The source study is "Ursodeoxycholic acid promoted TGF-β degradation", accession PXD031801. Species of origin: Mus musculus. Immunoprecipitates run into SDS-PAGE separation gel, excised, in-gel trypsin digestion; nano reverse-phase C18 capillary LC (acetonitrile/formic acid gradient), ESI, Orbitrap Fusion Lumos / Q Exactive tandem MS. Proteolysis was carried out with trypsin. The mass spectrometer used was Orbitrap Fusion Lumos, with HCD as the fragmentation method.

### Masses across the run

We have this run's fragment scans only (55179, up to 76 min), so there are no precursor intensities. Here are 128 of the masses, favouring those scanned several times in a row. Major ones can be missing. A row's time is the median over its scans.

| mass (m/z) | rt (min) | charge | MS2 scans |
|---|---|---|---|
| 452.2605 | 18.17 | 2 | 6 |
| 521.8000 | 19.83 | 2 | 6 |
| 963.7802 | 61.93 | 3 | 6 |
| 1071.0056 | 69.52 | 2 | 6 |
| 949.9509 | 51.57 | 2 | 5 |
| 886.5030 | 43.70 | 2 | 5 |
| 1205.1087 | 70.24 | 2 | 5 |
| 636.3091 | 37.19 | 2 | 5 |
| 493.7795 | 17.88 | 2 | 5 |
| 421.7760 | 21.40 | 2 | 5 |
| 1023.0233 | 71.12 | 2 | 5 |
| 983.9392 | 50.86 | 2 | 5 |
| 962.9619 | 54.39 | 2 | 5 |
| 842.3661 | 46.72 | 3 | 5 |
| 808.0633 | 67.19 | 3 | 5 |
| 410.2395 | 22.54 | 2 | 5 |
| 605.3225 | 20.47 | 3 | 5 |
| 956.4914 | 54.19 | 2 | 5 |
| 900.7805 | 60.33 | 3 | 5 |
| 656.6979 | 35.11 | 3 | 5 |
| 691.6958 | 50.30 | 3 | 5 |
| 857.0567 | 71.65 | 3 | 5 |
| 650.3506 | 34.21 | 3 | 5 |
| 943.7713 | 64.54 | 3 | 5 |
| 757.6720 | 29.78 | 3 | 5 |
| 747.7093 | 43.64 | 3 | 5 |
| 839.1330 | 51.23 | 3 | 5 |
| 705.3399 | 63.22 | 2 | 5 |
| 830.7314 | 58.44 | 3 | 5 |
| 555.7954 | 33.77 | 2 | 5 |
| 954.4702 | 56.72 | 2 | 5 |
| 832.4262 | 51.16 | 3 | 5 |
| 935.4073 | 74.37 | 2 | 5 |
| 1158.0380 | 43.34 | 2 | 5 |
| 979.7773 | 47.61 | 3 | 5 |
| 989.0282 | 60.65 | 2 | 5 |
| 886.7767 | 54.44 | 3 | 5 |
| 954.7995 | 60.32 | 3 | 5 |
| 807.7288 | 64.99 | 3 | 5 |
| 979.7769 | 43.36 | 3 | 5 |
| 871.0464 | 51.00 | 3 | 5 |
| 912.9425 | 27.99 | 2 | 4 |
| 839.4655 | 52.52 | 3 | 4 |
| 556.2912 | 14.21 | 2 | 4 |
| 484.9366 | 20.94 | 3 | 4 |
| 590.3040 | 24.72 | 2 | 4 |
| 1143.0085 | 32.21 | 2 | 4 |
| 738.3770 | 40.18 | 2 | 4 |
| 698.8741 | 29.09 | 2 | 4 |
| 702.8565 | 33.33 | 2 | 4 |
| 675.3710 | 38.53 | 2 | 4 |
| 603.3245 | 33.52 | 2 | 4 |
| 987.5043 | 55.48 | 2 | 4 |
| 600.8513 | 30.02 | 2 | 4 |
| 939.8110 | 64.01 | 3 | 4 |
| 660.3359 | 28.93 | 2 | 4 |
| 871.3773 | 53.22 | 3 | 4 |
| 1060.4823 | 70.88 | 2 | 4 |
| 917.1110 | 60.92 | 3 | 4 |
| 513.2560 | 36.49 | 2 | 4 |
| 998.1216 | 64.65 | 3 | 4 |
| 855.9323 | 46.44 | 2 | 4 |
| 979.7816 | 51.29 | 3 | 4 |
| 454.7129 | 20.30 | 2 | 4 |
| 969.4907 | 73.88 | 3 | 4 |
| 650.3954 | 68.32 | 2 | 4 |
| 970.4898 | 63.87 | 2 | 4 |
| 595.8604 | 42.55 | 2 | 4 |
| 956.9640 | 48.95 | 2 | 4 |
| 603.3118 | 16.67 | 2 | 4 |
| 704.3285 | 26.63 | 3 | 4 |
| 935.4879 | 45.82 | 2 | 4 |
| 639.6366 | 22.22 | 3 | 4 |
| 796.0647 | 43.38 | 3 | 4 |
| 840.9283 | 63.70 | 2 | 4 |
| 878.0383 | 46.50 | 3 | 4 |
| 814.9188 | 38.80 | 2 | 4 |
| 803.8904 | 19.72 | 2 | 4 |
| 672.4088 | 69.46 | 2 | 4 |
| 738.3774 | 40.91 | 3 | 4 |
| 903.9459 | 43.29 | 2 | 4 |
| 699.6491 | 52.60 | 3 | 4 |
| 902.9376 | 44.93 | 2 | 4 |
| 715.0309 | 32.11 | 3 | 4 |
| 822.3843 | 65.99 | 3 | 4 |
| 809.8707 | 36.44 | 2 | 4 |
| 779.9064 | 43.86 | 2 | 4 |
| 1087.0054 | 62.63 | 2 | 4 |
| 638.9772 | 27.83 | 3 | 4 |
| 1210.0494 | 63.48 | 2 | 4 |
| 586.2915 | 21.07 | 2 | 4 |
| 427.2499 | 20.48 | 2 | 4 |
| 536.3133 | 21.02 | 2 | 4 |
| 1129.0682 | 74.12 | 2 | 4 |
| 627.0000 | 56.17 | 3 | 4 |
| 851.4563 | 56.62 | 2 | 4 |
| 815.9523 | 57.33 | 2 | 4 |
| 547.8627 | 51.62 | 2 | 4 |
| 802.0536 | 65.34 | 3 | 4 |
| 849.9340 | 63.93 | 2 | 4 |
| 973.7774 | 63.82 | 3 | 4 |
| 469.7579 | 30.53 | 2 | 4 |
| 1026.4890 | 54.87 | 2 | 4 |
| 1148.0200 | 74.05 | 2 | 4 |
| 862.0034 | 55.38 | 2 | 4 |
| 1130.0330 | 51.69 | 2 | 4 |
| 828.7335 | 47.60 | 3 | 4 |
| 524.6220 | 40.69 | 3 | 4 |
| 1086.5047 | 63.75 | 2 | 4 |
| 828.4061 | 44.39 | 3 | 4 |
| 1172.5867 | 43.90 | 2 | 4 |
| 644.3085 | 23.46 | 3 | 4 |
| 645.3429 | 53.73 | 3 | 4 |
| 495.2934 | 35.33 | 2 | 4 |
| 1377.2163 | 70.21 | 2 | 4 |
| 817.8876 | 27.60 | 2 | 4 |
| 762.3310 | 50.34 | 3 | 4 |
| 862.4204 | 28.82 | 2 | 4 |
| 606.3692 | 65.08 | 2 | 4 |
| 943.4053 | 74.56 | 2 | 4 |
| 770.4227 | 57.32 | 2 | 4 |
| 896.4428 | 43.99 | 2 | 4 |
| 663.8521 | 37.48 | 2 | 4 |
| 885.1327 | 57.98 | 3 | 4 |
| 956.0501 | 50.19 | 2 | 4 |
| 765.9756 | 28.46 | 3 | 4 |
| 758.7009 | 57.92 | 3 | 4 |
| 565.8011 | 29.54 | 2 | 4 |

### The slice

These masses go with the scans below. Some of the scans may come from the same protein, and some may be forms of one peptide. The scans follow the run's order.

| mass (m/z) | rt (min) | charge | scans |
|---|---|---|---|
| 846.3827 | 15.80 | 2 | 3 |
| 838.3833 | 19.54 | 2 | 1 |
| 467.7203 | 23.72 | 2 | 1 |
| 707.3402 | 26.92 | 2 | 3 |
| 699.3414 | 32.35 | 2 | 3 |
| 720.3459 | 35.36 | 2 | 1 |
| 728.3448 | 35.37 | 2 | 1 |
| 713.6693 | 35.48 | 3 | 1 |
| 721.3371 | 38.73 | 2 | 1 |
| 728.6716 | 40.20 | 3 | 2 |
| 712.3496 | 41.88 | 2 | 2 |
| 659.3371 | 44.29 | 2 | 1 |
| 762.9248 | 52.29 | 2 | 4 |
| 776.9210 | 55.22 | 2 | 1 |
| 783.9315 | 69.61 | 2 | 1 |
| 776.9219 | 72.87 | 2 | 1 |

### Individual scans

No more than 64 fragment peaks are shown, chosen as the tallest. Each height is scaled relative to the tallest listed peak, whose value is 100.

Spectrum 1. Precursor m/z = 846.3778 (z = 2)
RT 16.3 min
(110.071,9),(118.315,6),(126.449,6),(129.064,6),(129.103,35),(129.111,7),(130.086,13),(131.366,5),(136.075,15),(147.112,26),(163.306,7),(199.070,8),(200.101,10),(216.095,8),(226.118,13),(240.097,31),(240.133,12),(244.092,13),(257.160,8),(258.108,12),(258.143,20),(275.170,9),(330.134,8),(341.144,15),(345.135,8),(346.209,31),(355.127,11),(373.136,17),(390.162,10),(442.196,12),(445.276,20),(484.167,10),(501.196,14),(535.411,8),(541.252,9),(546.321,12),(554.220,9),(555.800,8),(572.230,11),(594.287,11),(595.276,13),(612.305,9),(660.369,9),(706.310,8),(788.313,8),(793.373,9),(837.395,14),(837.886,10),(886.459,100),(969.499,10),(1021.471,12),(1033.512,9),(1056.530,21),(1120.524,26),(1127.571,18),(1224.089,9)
Assigned peaks: y1 +K = 147.112; y2 +Q = 275.170; y3 +A = 346.209; y4 +V = 445.276; y5 +T = 546.321; y6 +N = 660.369; y8 +PE = 886.459; y9 +M[+15.9949] = 1033.512; y10 +S = 1120.524; b2 +[+42.0106]-NT = 258.108; b3 +D = 373.136; b4 +Q = 501.196; b5 +A = 572.230; y1-H2O = 129.103; y1-NH3 = 130.086; y2-H2O = 257.160; y2-NH3 = 258.143; y9-CH4SO = 969.499; y10-CH4SO = 1056.530; y11-CH4SO = 1127.571; b2-H2O = 240.097; b3-H2O = 355.127; b4-NH3 = 484.167; b5-H2O = 554.220; a1 = 129.064; a3 = 345.135; QA internal = 200.101; NT internal = 216.095; DQ internal = 244.092; PEN internal = 341.144
Rank 1: [+42.0106]-NTDQASM[+15.9949]PENTVAQK - 0.85
Protein: Myosin-10 (Myh10, Q61879)

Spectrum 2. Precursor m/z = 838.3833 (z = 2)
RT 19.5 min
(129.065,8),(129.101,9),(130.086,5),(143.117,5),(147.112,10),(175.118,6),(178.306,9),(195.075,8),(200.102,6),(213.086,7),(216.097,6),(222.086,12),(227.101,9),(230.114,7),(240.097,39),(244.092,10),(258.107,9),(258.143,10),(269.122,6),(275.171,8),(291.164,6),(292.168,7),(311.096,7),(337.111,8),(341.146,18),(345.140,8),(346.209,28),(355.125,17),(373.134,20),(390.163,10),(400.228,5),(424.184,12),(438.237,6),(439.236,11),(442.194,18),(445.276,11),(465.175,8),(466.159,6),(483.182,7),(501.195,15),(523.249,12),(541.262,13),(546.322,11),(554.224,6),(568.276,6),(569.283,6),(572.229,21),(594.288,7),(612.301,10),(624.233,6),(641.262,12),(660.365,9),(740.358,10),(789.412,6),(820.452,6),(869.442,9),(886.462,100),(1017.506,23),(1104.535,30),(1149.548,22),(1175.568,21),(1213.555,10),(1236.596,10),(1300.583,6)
Against scan 1, the neutral mass is about 15.99 Da lighter. Shared peaks include that scan's b5, y1, y2, y3, y4, y5, y6 and y8. Moved by the same mass: that scan's y9 to 1017.506, y10 to 1104.535.
Assigned peaks: y1 +K = 147.112; y2 +Q = 275.171; y3 +A = 346.209; y4 +V = 445.276; y5 +T = 546.322; y6 +N = 660.365; y7 +E = 789.412; y8 +P = 886.462; y9 +M = 1017.506; y10 +S = 1104.535; y11 +A = 1175.568; b2 +[+42.0106]-NT = 258.107; b3 +D = 373.134; b4 +Q = 501.195; b5 +A = 572.229; y1-H2O = 129.101; y1-NH3 = 130.086; y2-NH3 = 258.143; y8-NH3 = 869.442; b2-H2O = 240.097; b3-H2O = 355.125; b4-H2O = 483.182; b5-H2O = 554.224; a1 = 129.065; a2 = 230.114; a3 = 345.140; QA internal = 200.102; NT internal = 216.097; PE internal = 227.101; DQ internal = 244.092; PEN internal = 341.146; PENT internal = 442.194; PENTV internal = 541.262; PENTVA internal = 612.301
Rank 1: [+42.0106]-NTDQASMPENTVAQK - 0.90
Protein: Myosin-10 (Myh10, Q61879)

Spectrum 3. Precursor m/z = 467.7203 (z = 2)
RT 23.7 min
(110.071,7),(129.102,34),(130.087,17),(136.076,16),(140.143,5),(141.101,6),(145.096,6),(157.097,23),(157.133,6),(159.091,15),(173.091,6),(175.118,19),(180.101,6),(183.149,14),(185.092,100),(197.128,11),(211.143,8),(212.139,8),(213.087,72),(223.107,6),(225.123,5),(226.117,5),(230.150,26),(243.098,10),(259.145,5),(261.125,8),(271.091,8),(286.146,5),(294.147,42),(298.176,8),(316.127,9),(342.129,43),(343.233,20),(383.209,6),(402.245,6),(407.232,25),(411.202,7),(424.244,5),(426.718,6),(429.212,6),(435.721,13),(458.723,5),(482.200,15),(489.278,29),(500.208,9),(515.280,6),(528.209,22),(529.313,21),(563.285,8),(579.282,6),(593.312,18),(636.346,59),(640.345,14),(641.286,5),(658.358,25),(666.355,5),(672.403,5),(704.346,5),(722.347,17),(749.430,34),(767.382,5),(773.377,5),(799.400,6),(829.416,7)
Assigned peaks: y2 +M[+15.9949]K = 294.147; y3 +L = 407.232; y4 +W = 593.312; y5 +E = 722.347; b2 +[+26.0157]-AD = 213.087; b3 +E = 342.129; b4 +W = 528.209; b5 +L = 641.286; y1-H2O = 129.102; y1-NH3 = 130.087; y2-CH4SO = 230.150; y3-CH4SO = 343.233; y4-CH4SO = 529.313; y5-CH4SO = 658.358; y5-H2O = 704.346; y6-CH4SO = 773.377; a2 = 185.092; p-CH4SO++ = 435.721; EWL-H2O internal = 411.202; EWL internal = 429.212; Imm-W = 159.091
Rank 1: [+26.0157]-ADEWLM[+15.9949]K - 0.90
Protein: Myosin-10 (Myh10, Q61879) (or a close relative)

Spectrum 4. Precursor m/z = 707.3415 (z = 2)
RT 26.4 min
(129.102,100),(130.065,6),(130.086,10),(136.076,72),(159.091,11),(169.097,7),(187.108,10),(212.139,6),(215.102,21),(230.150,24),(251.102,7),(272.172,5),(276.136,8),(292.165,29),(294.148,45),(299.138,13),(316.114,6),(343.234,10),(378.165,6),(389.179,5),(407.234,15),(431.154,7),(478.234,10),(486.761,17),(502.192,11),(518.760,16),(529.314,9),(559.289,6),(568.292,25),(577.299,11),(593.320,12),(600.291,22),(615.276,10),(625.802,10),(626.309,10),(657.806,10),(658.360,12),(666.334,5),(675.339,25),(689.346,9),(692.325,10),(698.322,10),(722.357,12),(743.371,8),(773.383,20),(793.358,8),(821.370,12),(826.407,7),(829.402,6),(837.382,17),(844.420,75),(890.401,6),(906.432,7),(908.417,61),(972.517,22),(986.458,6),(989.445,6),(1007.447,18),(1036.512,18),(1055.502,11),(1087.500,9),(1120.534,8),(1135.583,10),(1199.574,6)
Against scan 3, this peptide measures about 479.24 Da heavier. Shared peaks include scan 3's y2, y3 and y5. Moved by the same mass: that scan's b2 to 692.325 (b6 here), b3 to 821.370 (b7 here), b4 to 1007.447 (b8 here), b5 to 1120.534 (b9 here).
Assigned peaks: y2 +M[+15.9949]K = 294.148; y3 +L = 407.234; y5 +EW = 722.357; y6 +D = 837.382; y7 +A = 908.417; y8 +K = 1036.512; y8++ = 518.760; y9 +Y = 1199.574; y9++ = 600.291; y10++ +D = 657.806; b2 +VD = 215.102; b3 +Y = 378.165; b5 +KA = 577.299; b6 +D = 692.325; b7 +E = 821.370; b8 +W = 1007.447; b9 +L = 1120.534; y1-H2O = 129.102; y1-NH3 = 130.086; y2-CH4SO = 230.150; y2-H2O = 276.136; y3-CH4SO = 343.234; y4-CH4SO = 529.314; y5-CH4SO = 658.360; y6-CH4SO = 773.383; y7-CH4SO = 844.420; y7-H2O = 890.401; y8-CH4SO = 972.517; y8-CH4SO++ = 486.761; y9-CH4SO = 1135.583; y9-CH4SO++ = 568.292; y10-CH4SO++ = 625.802; b5-H2O = 559.289; b8-H2O = 989.445; a2 = 187.108; p-CH4SO++ = 675.339; YK internal = 292.165; ADE internal = 316.114; DEW internal = 431.154; DYKA internal = 478.234; ADEW internal = 502.192; Imm-Y = 136.076; Imm-W = 159.091; y10-CH4SO++ isotope = 626.309
Rank 1: VDYKADEWLM[+15.9949]K - 0.99
Protein: Myosin-10 (Myh10, Q61879) (or a close relative)

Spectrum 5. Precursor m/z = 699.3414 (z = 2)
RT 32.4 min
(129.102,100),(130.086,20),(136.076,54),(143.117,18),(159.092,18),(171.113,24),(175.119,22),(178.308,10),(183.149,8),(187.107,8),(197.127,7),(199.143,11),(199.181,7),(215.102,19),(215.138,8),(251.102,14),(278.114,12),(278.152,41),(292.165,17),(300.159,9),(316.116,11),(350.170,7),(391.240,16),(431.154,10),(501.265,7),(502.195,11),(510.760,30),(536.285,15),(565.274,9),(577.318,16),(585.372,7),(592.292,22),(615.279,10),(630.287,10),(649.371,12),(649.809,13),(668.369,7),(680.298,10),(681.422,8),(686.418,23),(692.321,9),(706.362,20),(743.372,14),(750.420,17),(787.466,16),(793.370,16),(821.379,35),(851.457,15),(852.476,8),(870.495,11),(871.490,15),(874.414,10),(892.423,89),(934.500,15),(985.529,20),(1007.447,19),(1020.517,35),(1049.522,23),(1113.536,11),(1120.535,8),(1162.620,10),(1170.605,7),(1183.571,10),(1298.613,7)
Compared with scan 4, this peptide measures about 16.00 Da lighter. The peaks in common include that scan's b2, b6, b7, b8 and b9. Moved by the same mass: scan 4's y2 to 278.152, y3 to 391.240, y5 to 706.362, y7 to 892.423, y8 to 1020.517.
Assigned peaks: y2 +MK = 278.152; y3 +L = 391.240; y4 +W = 577.318; y5 +E = 706.362; y7 +AD = 892.423; y8 +K = 1020.517; y8++ = 510.760; y9 +Y = 1183.571; y9++ = 592.292; y10 +D = 1298.613; y10++ = 649.809; b2 +VD = 215.102; b6 = 692.321; b7 +E = 821.379; b8 +W = 1007.447; b9 +L = 1120.535; y1-H2O = 129.102; y1-NH3 = 130.086; y7-H2O = 874.414; a2 = 187.107; a3 = 350.170; a7 = 793.370; YK internal = 292.165; ADE internal = 316.116; DEW internal = 431.154; ADEW internal = 502.195; Imm-Y = 136.076; Imm-W = 159.092
Rank 1: VDYKADEWLMK - 0.99
Protein: Myosin-10 (Myh10, Q61879) (or a close relative)

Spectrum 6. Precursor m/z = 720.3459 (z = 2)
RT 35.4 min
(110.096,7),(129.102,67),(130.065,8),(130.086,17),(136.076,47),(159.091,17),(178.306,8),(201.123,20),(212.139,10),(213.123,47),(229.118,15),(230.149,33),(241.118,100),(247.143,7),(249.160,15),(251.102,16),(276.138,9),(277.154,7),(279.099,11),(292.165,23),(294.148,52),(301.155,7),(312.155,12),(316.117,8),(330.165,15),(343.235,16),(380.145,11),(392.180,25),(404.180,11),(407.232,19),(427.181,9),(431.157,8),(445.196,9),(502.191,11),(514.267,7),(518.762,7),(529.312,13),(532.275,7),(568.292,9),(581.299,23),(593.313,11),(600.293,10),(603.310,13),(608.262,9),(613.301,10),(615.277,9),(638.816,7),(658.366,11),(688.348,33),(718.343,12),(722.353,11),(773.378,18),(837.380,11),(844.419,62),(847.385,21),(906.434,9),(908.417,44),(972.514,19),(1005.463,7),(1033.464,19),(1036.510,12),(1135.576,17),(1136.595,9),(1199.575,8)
Compared with scan 4, this peptide measures about 26.01 Da heavier. Shared peaks include that scan's y3, y5, y6, y7, y8, y8++, y9 and y9++. Shifted by that mass: scan 4's b2 to 241.118, b3 to 404.180, b5 to 603.310, b6 to 718.343, b7 to 847.385.
Assigned peaks: y2 +M[+15.9949]K = 294.148; y3 +L = 407.232; y4 +W = 593.313; y5 +E = 722.353; y6 +D = 837.380; y7 +A = 908.417; y8 +K = 1036.510; y8++ = 518.762; y9 +Y = 1199.575; y9++ = 600.293; b2 +[+26.0157]-VD = 241.118; b3 +Y = 404.180; b4 +K = 532.275; b5 +A = 603.310; b6 +D = 718.343; b7 +E = 847.385; b8 +W = 1033.464; y1-H2O = 129.102; y1-NH3 = 130.086; y2-CH4SO = 230.149; y2-H2O = 276.138; y3-CH4SO = 343.235; y4-CH4SO = 529.312; y6-CH4SO = 773.378; y7-CH4SO = 844.419; y8-CH4SO = 972.514; y9-CH4SO = 1135.576; y9-CH4SO++ = 568.292; b4-H2O = 514.267; a2 = 213.123; a8 = 1005.463; p-CH4SO++ = 688.348; DY-CO internal = 251.102; DY internal = 279.099; YK internal = 292.165; DEW internal = 431.157; ADEW internal = 502.191; Imm-Y = 136.076; Imm-W = 159.091
Rank 1: [+26.0157]-VDYKADEWLM[+15.9949]K - 0.85
Protein: Myosin-10 (Myh10, Q61879) (or a close relative)

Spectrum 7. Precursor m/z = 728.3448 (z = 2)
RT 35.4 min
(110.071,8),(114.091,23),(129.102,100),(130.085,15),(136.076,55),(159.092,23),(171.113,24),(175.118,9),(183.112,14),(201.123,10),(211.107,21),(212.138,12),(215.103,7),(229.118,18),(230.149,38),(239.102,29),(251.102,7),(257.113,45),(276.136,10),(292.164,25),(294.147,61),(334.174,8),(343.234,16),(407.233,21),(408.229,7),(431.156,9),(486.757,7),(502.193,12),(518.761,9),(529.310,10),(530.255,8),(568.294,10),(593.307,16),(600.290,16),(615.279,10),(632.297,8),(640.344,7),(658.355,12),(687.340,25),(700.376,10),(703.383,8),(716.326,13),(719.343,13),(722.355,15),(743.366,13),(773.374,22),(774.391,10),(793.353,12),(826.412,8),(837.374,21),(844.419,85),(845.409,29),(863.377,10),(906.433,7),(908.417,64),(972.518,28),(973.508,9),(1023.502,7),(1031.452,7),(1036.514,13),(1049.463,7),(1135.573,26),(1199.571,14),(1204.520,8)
Relative to scan 4, this peptide measures about 42.01 Da heavier. Recurring here: scan 4's y3, y5, y6, y7, y8, y8++, y9 and y9++. Shifted by that mass: that scan's b2 to 257.113, b7 to 863.377, b8 to 1049.463.
Assigned peaks: y2 +M[+15.9949]K = 294.147; y3 +L = 407.233; y4 +W = 593.307; y5 +E = 722.355; y6 +D = 837.374; y7 +A = 908.417; y8 +K = 1036.514; y8++ = 518.761; y9 +Y = 1199.571; y9++ = 600.290; b2 +[+42.0106]-VD = 257.113; b7 = 863.377; b8 +W = 1049.463; y1-H2O = 129.102; y1-NH3 = 130.085; y2-CH4SO = 230.149; y2-H2O = 276.136; y3-CH4SO = 343.234; y4-CH4SO = 529.310; y5-CH4SO = 658.355; y7-CH4SO = 844.419; y8-CH4SO = 972.518; y8-CH4SO++ = 486.757; y9-CH4SO = 1135.573; y9-CH4SO++ = 568.294; b2-H2O = 239.102; b4-H2O = 530.255; b6-H2O = 716.326; b8-H2O = 1031.452; a1 = 114.091; a2 = 229.118; p-H2O++ = 719.343; YK internal = 292.164; DEW internal = 431.156; ADEW internal = 502.193; Imm-Y = 136.076; Imm-W = 159.092
Rank 1: [+42.0106]-VDYKADEWLM[+15.9949]K - 0.85
Protein: Myosin-10 (Myh10, Q61879) (or a close relative)

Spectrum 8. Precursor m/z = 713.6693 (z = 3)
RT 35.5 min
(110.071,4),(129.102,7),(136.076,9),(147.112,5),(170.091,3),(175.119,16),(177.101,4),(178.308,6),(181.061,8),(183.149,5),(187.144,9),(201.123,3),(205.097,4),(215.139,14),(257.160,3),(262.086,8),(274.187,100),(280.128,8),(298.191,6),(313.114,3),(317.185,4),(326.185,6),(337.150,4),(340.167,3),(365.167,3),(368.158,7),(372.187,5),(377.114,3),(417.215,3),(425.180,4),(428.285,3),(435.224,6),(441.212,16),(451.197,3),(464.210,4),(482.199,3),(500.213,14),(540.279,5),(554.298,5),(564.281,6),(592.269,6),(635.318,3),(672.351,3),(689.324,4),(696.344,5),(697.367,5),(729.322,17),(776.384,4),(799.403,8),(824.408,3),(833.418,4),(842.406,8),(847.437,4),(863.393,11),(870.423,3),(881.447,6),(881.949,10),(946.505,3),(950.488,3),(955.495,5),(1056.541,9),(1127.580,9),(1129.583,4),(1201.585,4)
Assigned peaks: y1 +R = 175.119; y4 +SSD = 464.210; y5 +Q = 592.269; y6 +H = 729.322; y6++ = 365.167; y7 +L = 842.406; y8 +L = 955.495; y9 +T = 1056.541; y10 +A = 1127.580; y15++ = 833.418; y16++ +P = 881.949; b2 +NM[+15.9949] = 262.086; b3 +D = 377.114; y7-H2O = 824.408; b3-CH4SO = 313.114; Imm-H = 110.071
Rank 1: NM[+15.9949]DPLN[-17.0265]DNVATLLHQSSDR - 0.20; else NM[+15.9949]DPLNDN[-17.0265]VATLLHQSSDR - 0.20
Protein: Myosin-10 (Myh10, Q61879), if the peptide is right

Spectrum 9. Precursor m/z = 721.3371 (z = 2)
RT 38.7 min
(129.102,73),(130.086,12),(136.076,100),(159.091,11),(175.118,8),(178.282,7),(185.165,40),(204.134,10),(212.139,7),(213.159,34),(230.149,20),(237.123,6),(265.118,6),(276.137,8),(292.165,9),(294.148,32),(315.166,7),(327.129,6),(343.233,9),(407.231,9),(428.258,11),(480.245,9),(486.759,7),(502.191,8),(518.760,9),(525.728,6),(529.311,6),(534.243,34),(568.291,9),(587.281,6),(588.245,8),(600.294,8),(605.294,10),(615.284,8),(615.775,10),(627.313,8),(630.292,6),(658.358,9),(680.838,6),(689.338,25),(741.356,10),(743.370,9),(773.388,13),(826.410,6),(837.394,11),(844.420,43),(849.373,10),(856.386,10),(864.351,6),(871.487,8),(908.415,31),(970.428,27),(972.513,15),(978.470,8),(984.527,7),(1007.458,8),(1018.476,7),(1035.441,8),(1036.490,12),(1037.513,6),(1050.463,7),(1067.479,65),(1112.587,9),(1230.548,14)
Relative to scan 4, this peptide measures about 27.99 Da heavier. Recurring here: scan 4's y2, y3, y6, y7, y8++ and y9++. Shifted by that mass: that scan's b5 to 605.294, b7 to 849.373, b8 to 1035.441.
Assigned peaks: y2 +M[+15.9949]K = 294.148; y3 +L = 407.231; y6 +DEW = 837.394; y7 +A = 908.415; y8++ +K = 518.760; y9++ +Y = 600.294; b5 = 605.294; b7 +DE = 849.373; b8 +W = 1035.441; y1-H2O = 129.102; y1-NH3 = 130.086; y2-CH4SO = 230.149; y2-H2O = 276.137; y3-CH4SO = 343.233; y4-CH4SO = 529.311; y5-CH4SO = 658.358; y7-CH4SO = 844.420; y8-CH4SO = 972.513; y8-CH4SO++ = 486.759; y9-CH4SO++ = 568.291; b5-H2O = 587.281; p-CH4SO++ = 689.338; KAD internal = 315.166; ADEW internal = 502.191; Imm-Y = 136.076; Imm-W = 159.091
Rank 1: [+27.9949]-VDYKADEWLM[+15.9949]K - 0.85
Protein: Myosin-10 (Myh10, Q61879) (or a close relative)

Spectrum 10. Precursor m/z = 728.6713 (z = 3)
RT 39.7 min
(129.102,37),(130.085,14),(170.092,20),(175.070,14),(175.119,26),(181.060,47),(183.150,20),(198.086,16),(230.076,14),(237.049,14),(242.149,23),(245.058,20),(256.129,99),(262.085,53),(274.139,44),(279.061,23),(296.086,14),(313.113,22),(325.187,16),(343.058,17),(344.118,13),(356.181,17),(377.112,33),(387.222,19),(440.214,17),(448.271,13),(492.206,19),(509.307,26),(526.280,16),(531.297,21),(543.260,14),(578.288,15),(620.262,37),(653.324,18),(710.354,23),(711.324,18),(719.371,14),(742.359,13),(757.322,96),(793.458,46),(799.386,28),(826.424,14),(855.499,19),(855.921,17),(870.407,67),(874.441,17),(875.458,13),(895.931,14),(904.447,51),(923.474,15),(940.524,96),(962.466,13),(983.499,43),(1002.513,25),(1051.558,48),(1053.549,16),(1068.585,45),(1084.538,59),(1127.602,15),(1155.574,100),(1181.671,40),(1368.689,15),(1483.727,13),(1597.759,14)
Assigned peaks: y1 +R = 175.119; y4 +SS[+27.9949]D = 492.206; y5 +Q = 620.262; y6 +H = 757.322; y7 +L = 870.407; y8 +L = 983.499; y9 +T = 1084.538; y10 +A = 1155.574; y10++ = 578.288; y12 +NV = 1368.689; y13 +D = 1483.727; y13++ = 742.359; y14 +N = 1597.759; y14++ = 799.386; y15++ +L = 855.921; y16++ +P = 904.447; b2 +NM[+15.9949] = 262.085; b3 +D = 377.112; y16-NH3++ = 895.931; b2-CH4SO = 198.086; b2-NH3 = 245.058; b3-CH4SO = 313.113; PLN internal = 325.187; NDN internal = 344.118; DPLN internal = 440.214; PLNDNV internal = 653.324
Rank 1: NM[+15.9949]DPLNDNVATLLHQSS[+27.9949]DR - 0.45; else NM[+15.9949]DPLNDNVATLLHQS[+27.9949]SDR - 0.45
Protein: Myosin-10 (Myh10, Q61879)

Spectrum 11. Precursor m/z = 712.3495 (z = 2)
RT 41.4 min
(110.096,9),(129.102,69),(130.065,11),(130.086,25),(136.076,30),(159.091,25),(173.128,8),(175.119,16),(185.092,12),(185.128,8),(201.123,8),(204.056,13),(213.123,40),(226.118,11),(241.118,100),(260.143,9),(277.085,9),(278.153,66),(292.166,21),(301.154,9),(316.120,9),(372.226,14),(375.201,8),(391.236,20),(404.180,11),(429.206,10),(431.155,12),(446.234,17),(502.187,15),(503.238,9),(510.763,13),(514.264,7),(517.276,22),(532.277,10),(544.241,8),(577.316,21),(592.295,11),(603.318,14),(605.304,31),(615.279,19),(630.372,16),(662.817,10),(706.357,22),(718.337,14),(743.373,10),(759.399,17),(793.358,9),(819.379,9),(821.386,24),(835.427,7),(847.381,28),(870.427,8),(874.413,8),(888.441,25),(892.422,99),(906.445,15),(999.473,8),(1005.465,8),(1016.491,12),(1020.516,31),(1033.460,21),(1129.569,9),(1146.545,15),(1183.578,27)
Against scan 6, this peptide measures about 15.99 Da lighter. Recurring here: scan 6's b2, b3, b4, b5, b6, b7 and b8. Shifted by that mass: scan 6's y2 to 278.153, y3 to 391.236, y4 to 577.316, y5 to 706.357, y6 to 821.386.
Assigned peaks: y2 +MK = 278.153; y3 +L = 391.236; y4 +W = 577.316; y5 +E = 706.357; y6 +D = 821.386; y7 +A = 892.422; y8 +K = 1020.516; y8++ = 510.763; y9 +Y = 1183.578; y9++ = 592.295; b2 +[+26.0157]-VD = 241.118; b3 +Y = 404.180; b4 +K = 532.277; b5 +A = 603.318; b6 +D = 718.337; b7 +E = 847.381; b8 +W = 1033.460; b9 +L = 1146.545; y1-H2O = 129.102; y1-NH3 = 130.086; y2-H2O = 260.143; y7-H2O = 874.413; b4-H2O = 514.264; a2 = 213.123; a8 = 1005.465; YK internal = 292.166; DEW internal = 431.155; DEWL internal = 544.241; Imm-Y = 136.076; Imm-W = 159.091
Rank 1: [+26.0157]-VDYKADEWLMK - 0.80
Protein: Myosin-10 (Myh10, Q61879) (or a close relative), if the peptide is right

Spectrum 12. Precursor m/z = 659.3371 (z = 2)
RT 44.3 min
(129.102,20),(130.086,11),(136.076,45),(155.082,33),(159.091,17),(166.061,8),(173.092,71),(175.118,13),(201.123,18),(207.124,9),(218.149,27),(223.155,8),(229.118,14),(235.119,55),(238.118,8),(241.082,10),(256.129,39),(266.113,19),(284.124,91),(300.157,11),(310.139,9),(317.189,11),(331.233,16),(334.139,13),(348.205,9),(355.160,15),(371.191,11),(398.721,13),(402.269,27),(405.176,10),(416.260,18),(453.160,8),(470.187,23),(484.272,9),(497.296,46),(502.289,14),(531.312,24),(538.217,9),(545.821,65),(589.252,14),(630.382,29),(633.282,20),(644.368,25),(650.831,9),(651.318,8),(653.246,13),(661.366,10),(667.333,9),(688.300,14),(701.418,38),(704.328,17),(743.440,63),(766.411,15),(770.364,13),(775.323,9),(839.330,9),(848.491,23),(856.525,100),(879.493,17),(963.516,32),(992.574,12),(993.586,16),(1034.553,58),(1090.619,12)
Assigned peaks: y2 +AK = 218.149; y3 +L = 331.233; y4 +A = 402.269; y5 +E = 531.312; y6 +V = 630.382; y7 +A = 701.418; y8 +F = 848.491; y9 +D = 963.516; y10 +A = 1034.553; b2 +[+26.0157]-EQ = 284.124; b3 +A = 355.160; b4 +D = 470.187; b6 +FA = 688.300; y1-H2O = 129.102; y1-NH3 = 130.086; y2-NH3 = 201.123; b2-H2O = 266.113; b4-NH3 = 453.160; a2 = 256.129; AVE internal = 300.157; ADF internal = 334.139; AVEA internal = 371.191; ADFA internal = 405.176
Rank 1: [+26.0157]-EQADFAVEALAK - 0.90
Protein: Myosin-10 (Myh10, Q61879)

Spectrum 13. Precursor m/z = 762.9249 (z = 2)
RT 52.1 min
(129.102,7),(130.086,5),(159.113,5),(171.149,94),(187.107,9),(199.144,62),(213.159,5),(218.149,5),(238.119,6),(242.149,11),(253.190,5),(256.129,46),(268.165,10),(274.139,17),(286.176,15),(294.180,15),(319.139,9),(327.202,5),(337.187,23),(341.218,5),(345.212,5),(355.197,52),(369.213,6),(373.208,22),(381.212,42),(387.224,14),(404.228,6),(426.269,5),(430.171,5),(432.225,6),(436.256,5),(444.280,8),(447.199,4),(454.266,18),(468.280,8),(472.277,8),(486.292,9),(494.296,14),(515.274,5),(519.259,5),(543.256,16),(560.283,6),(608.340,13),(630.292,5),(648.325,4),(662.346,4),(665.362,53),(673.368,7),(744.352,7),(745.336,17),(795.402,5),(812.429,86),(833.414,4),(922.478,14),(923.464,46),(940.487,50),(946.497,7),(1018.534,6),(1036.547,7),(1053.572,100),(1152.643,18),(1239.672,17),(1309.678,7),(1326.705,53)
Assigned peaks: y2 +FK = 294.180; y3 +S = 381.212; y4 +I = 494.296; y5 +N = 608.340; y6 +G = 665.362; y7 +F = 812.429; y8 +Q = 940.487; y9 +L = 1053.572; y10 +V = 1152.643; y11 +S = 1239.672; y12 +S = 1326.705; b2 +VV = 199.144; b3 +S = 286.176; b4 +S = 373.208; b5 +V = 472.277; y1-H2O = 129.102; y1-NH3 = 130.086; y7-NH3 = 795.402; y8-H2O = 922.478; y8-NH3 = 923.464; y9-NH3 = 1036.547; y12-NH3 = 1309.678; b3-H2O = 268.165; b4-H2O = 355.197; b5-H2O = 454.266; a2 = 171.149; a4 = 345.212; a5 = 444.280; VS-CO internal = 159.113; VS internal = 187.107; VL internal = 213.159; LQ internal = 242.149; VSS-H2O internal = 256.129; VSS internal = 274.139; FGN internal = 319.139; VLQ internal = 341.218; SSVL internal = 387.224; FGNI internal = 432.225; QFGN internal = 447.199
Rank 1: VVSSVLQFGNISFK - 0.99
Protein: Myosin-10 (Myh10, Q61879)

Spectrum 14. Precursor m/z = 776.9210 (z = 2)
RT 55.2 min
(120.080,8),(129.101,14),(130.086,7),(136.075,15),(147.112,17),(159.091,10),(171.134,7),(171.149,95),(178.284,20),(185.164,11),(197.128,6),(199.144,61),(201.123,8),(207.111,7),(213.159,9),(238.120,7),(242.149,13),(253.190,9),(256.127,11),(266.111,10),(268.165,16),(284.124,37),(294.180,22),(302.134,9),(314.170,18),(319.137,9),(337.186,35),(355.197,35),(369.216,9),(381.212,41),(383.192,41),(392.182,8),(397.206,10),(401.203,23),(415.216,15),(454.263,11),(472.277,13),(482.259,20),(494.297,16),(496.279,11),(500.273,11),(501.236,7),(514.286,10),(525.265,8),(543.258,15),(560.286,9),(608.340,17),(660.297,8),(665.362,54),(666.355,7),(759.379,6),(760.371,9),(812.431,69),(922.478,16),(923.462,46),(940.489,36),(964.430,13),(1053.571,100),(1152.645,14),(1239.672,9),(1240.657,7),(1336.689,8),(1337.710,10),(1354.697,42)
Compared with scan 13, this peptide measures about 27.99 Da heavier. Recurring here: scan 13's y4, y5, y6, y7, y8, y9, y10 and y11. Shifted by that mass: scan 13's b3 to 314.170, b4 to 401.203, b5 to 500.273, y12 to 1354.697.
Assigned peaks: y1 +K = 147.112; y2 +F = 294.180; y3 +S = 381.212; y4 +I = 494.297; y5 +N = 608.340; y6 +G = 665.362; y7 +F = 812.431; y8 +Q = 940.489; y9 +L = 1053.571; y10 +V = 1152.645; y11 +S = 1239.672; y12 +S[+27.9949] = 1354.697; b2 +VV = 199.144; b3 +S[+27.9949] = 314.170; b4 +S = 401.203; b5 +V = 500.273; y1-H2O = 129.101; y1-NH3 = 130.086; y8-H2O = 922.478; y8-NH3 = 923.462; y12-H2O = 1336.689; b4-H2O = 383.192; b5-H2O = 482.259; a2 = 171.149; a5 = 472.277; VL-CO internal = 185.164; IS internal = 201.123; VL internal = 213.159; LQ internal = 242.149; VS[+27.9949]S-H2O internal = 284.124; VS[+27.9949]S internal = 302.134; FGN internal = 319.137; S[+27.9949]SVL internal = 415.216; Imm-F = 120.080
Rank 1: VVS[+27.9949]SVLQFGNISFK - 0.85; else VVSS[+27.9949]VLQFGNISFK - 0.05
Protein: Myosin-10 (Myh10, Q61879)

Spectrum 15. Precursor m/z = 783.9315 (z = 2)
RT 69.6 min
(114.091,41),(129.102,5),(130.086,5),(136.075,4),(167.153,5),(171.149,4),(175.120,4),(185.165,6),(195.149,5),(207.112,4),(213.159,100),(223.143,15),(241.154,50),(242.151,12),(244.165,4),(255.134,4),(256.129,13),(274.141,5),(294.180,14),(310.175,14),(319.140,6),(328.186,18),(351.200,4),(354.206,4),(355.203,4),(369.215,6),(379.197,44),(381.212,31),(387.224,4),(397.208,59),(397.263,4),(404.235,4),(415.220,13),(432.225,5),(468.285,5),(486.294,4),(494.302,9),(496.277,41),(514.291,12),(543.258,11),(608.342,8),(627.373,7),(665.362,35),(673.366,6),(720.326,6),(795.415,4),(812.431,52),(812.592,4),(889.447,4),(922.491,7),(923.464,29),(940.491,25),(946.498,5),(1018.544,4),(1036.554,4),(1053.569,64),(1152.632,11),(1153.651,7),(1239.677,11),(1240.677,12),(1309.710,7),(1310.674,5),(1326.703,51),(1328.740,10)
Against scan 13, this peptide measures about 42.01 Da heavier. Shared peaks include that scan's y5, y6, y7, y8, y9, y10, y11 and y12. Moved by the same mass: scan 13's b2 to 241.154, b3 to 328.186, b4 to 415.220, b5 to 514.291.
Assigned peaks: y2 +FK = 294.180; y3 +S = 381.212; y4 +I = 494.302; y5 +N = 608.342; y6 +G = 665.362; y7 +F = 812.431; y8 +Q = 940.491; y9 +L = 1053.569; y10 +V = 1152.632; y11 +S = 1239.677; y12 +S = 1326.703; b2 +[+42.0106]-VV = 241.154; b3 +S = 328.186; b4 +S = 415.220; b5 +V = 514.291; b6 +L = 627.373; y1-H2O = 129.102; y1-NH3 = 130.086; y7-NH3 = 795.415; y8-H2O = 922.491; y8-NH3 = 923.464; y9-NH3 = 1036.554; b2-H2O = 223.143; b3-H2O = 310.175; b4-H2O = 397.208; b5-H2O = 496.277; a1 = 114.091; a2 = 213.159; a4 = 387.224; a5 = 486.294; LQ internal = 242.151; VSS-H2O internal = 256.129; VSS internal = 274.141; FGN internal = 319.140; FGNI internal = 432.225; y11 isotope = 1240.677
Rank 1: [+42.0106]-VVSSVLQFGNISFK - 0.90
Protein: Myosin-10 (Myh10, Q61879)

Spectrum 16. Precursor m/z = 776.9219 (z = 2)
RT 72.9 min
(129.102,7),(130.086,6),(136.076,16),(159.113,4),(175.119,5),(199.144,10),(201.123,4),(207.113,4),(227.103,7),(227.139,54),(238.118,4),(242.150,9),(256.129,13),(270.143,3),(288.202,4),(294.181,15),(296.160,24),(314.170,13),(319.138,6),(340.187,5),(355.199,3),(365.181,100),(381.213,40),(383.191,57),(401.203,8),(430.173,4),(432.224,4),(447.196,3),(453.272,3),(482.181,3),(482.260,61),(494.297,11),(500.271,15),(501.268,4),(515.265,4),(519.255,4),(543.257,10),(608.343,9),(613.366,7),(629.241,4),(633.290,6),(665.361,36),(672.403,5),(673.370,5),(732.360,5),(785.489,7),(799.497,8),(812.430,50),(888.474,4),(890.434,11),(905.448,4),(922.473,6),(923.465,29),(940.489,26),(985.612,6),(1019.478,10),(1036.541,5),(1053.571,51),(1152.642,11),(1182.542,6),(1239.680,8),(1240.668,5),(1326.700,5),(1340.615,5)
Same precursor as scan 14, but 18 min later. A modification may sit on another residue here, which would move the fragments between the two sites. Shared peaks include that scan's y4, y5, y6, y7, y8, y9, y10 and y11.
Assigned peaks: y2 +FK = 294.181; y3 +S = 381.213; y4 +I = 494.297; y5 +N = 608.343; y6 +G = 665.361; y7 +F = 812.430; y8 +Q = 940.489; y9 +L = 1053.571; y10 +V = 1152.642; y11 +S = 1239.680; y12 +S = 1326.700; b2 +[+27.9949]-VV = 227.139; b3 +S = 314.170; b4 +S = 401.203; b5 +V = 500.271; b8 +LQF = 888.474; y1-H2O = 129.102; y1-NH3 = 130.086; y8-H2O = 922.473; y8-NH3 = 923.465; y9-NH3 = 1036.541; b3-H2O = 296.160; b4-H2O = 383.191; b5-H2O = 482.260; a2 = 199.144; IS internal = 201.123; LQ internal = 242.150; FGN internal = 319.138; FGNI internal = 432.224; QFGN internal = 447.196
Rank 1: [+27.9949]-VVSSVLQFGNISFK - 0.90
Protein: Myosin-10 (Myh10, Q61879)

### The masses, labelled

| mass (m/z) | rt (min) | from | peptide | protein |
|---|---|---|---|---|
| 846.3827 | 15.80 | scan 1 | [+42.0106]-NTDQASM[+15.9949]PENTVAQK | Myh10 |
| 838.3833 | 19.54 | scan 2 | [+42.0106]-NTDQASMPENTVAQK | Myh10 |
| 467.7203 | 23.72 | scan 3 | [+26.0157]-ADEWLM[+15.9949]K | Myh10 (or a close relative) |
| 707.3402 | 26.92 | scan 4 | VDYKADEWLM[+15.9949]K | Myh10 (or a close relative) |
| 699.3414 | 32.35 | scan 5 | VDYKADEWLMK | Myh10 (or a close relative) |
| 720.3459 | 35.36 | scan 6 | [+26.0157]-VDYKADEWLM[+15.9949]K | Myh10 (or a close relative) |
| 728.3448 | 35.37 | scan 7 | [+42.0106]-VDYKADEWLM[+15.9949]K | Myh10 (or a close relative) |
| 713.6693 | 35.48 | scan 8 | NM[+15.9949]DPLN[-17.0265]DNVATLLHQSSDR (only a guess) | Myh10, if the peptide is right |
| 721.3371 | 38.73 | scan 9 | [+27.9949]-VDYKADEWLM[+15.9949]K | Myh10 (or a close relative) |
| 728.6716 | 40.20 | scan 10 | NM[+15.9949]DPLNDNVATLLHQSS[+27.9949]DR (site uncertain) | Myh10 |
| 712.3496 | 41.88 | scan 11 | [+26.0157]-VDYKADEWLMK (uncertain) | Myh10 (or a close relative), if the peptide is right |
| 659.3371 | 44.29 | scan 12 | [+26.0157]-EQADFAVEALAK | Myh10 |
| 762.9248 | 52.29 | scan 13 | VVSSVLQFGNISFK | Myh10 |
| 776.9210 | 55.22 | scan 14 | VVS[+27.9949]SVLQFGNISFK (site uncertain) | Myh10 |
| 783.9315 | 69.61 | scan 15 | [+42.0106]-VVSSVLQFGNISFK | Myh10 |
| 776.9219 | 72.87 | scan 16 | [+27.9949]-VVSSVLQFGNISFK | Myh10 |

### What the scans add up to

- Scans 1, 2, 3, 4, 5, 6, 7, 9, 10, 12, 13, 14, 15 and 16: 6 peptides of Myosin-10 (Myh10, Q61879). These scans cover residues 349-362, 366-380, 415-426 and 584-613 of its 1976 residues. 2 of the peptides could also come from a close relative. Scans 8 and 11 may belong here too.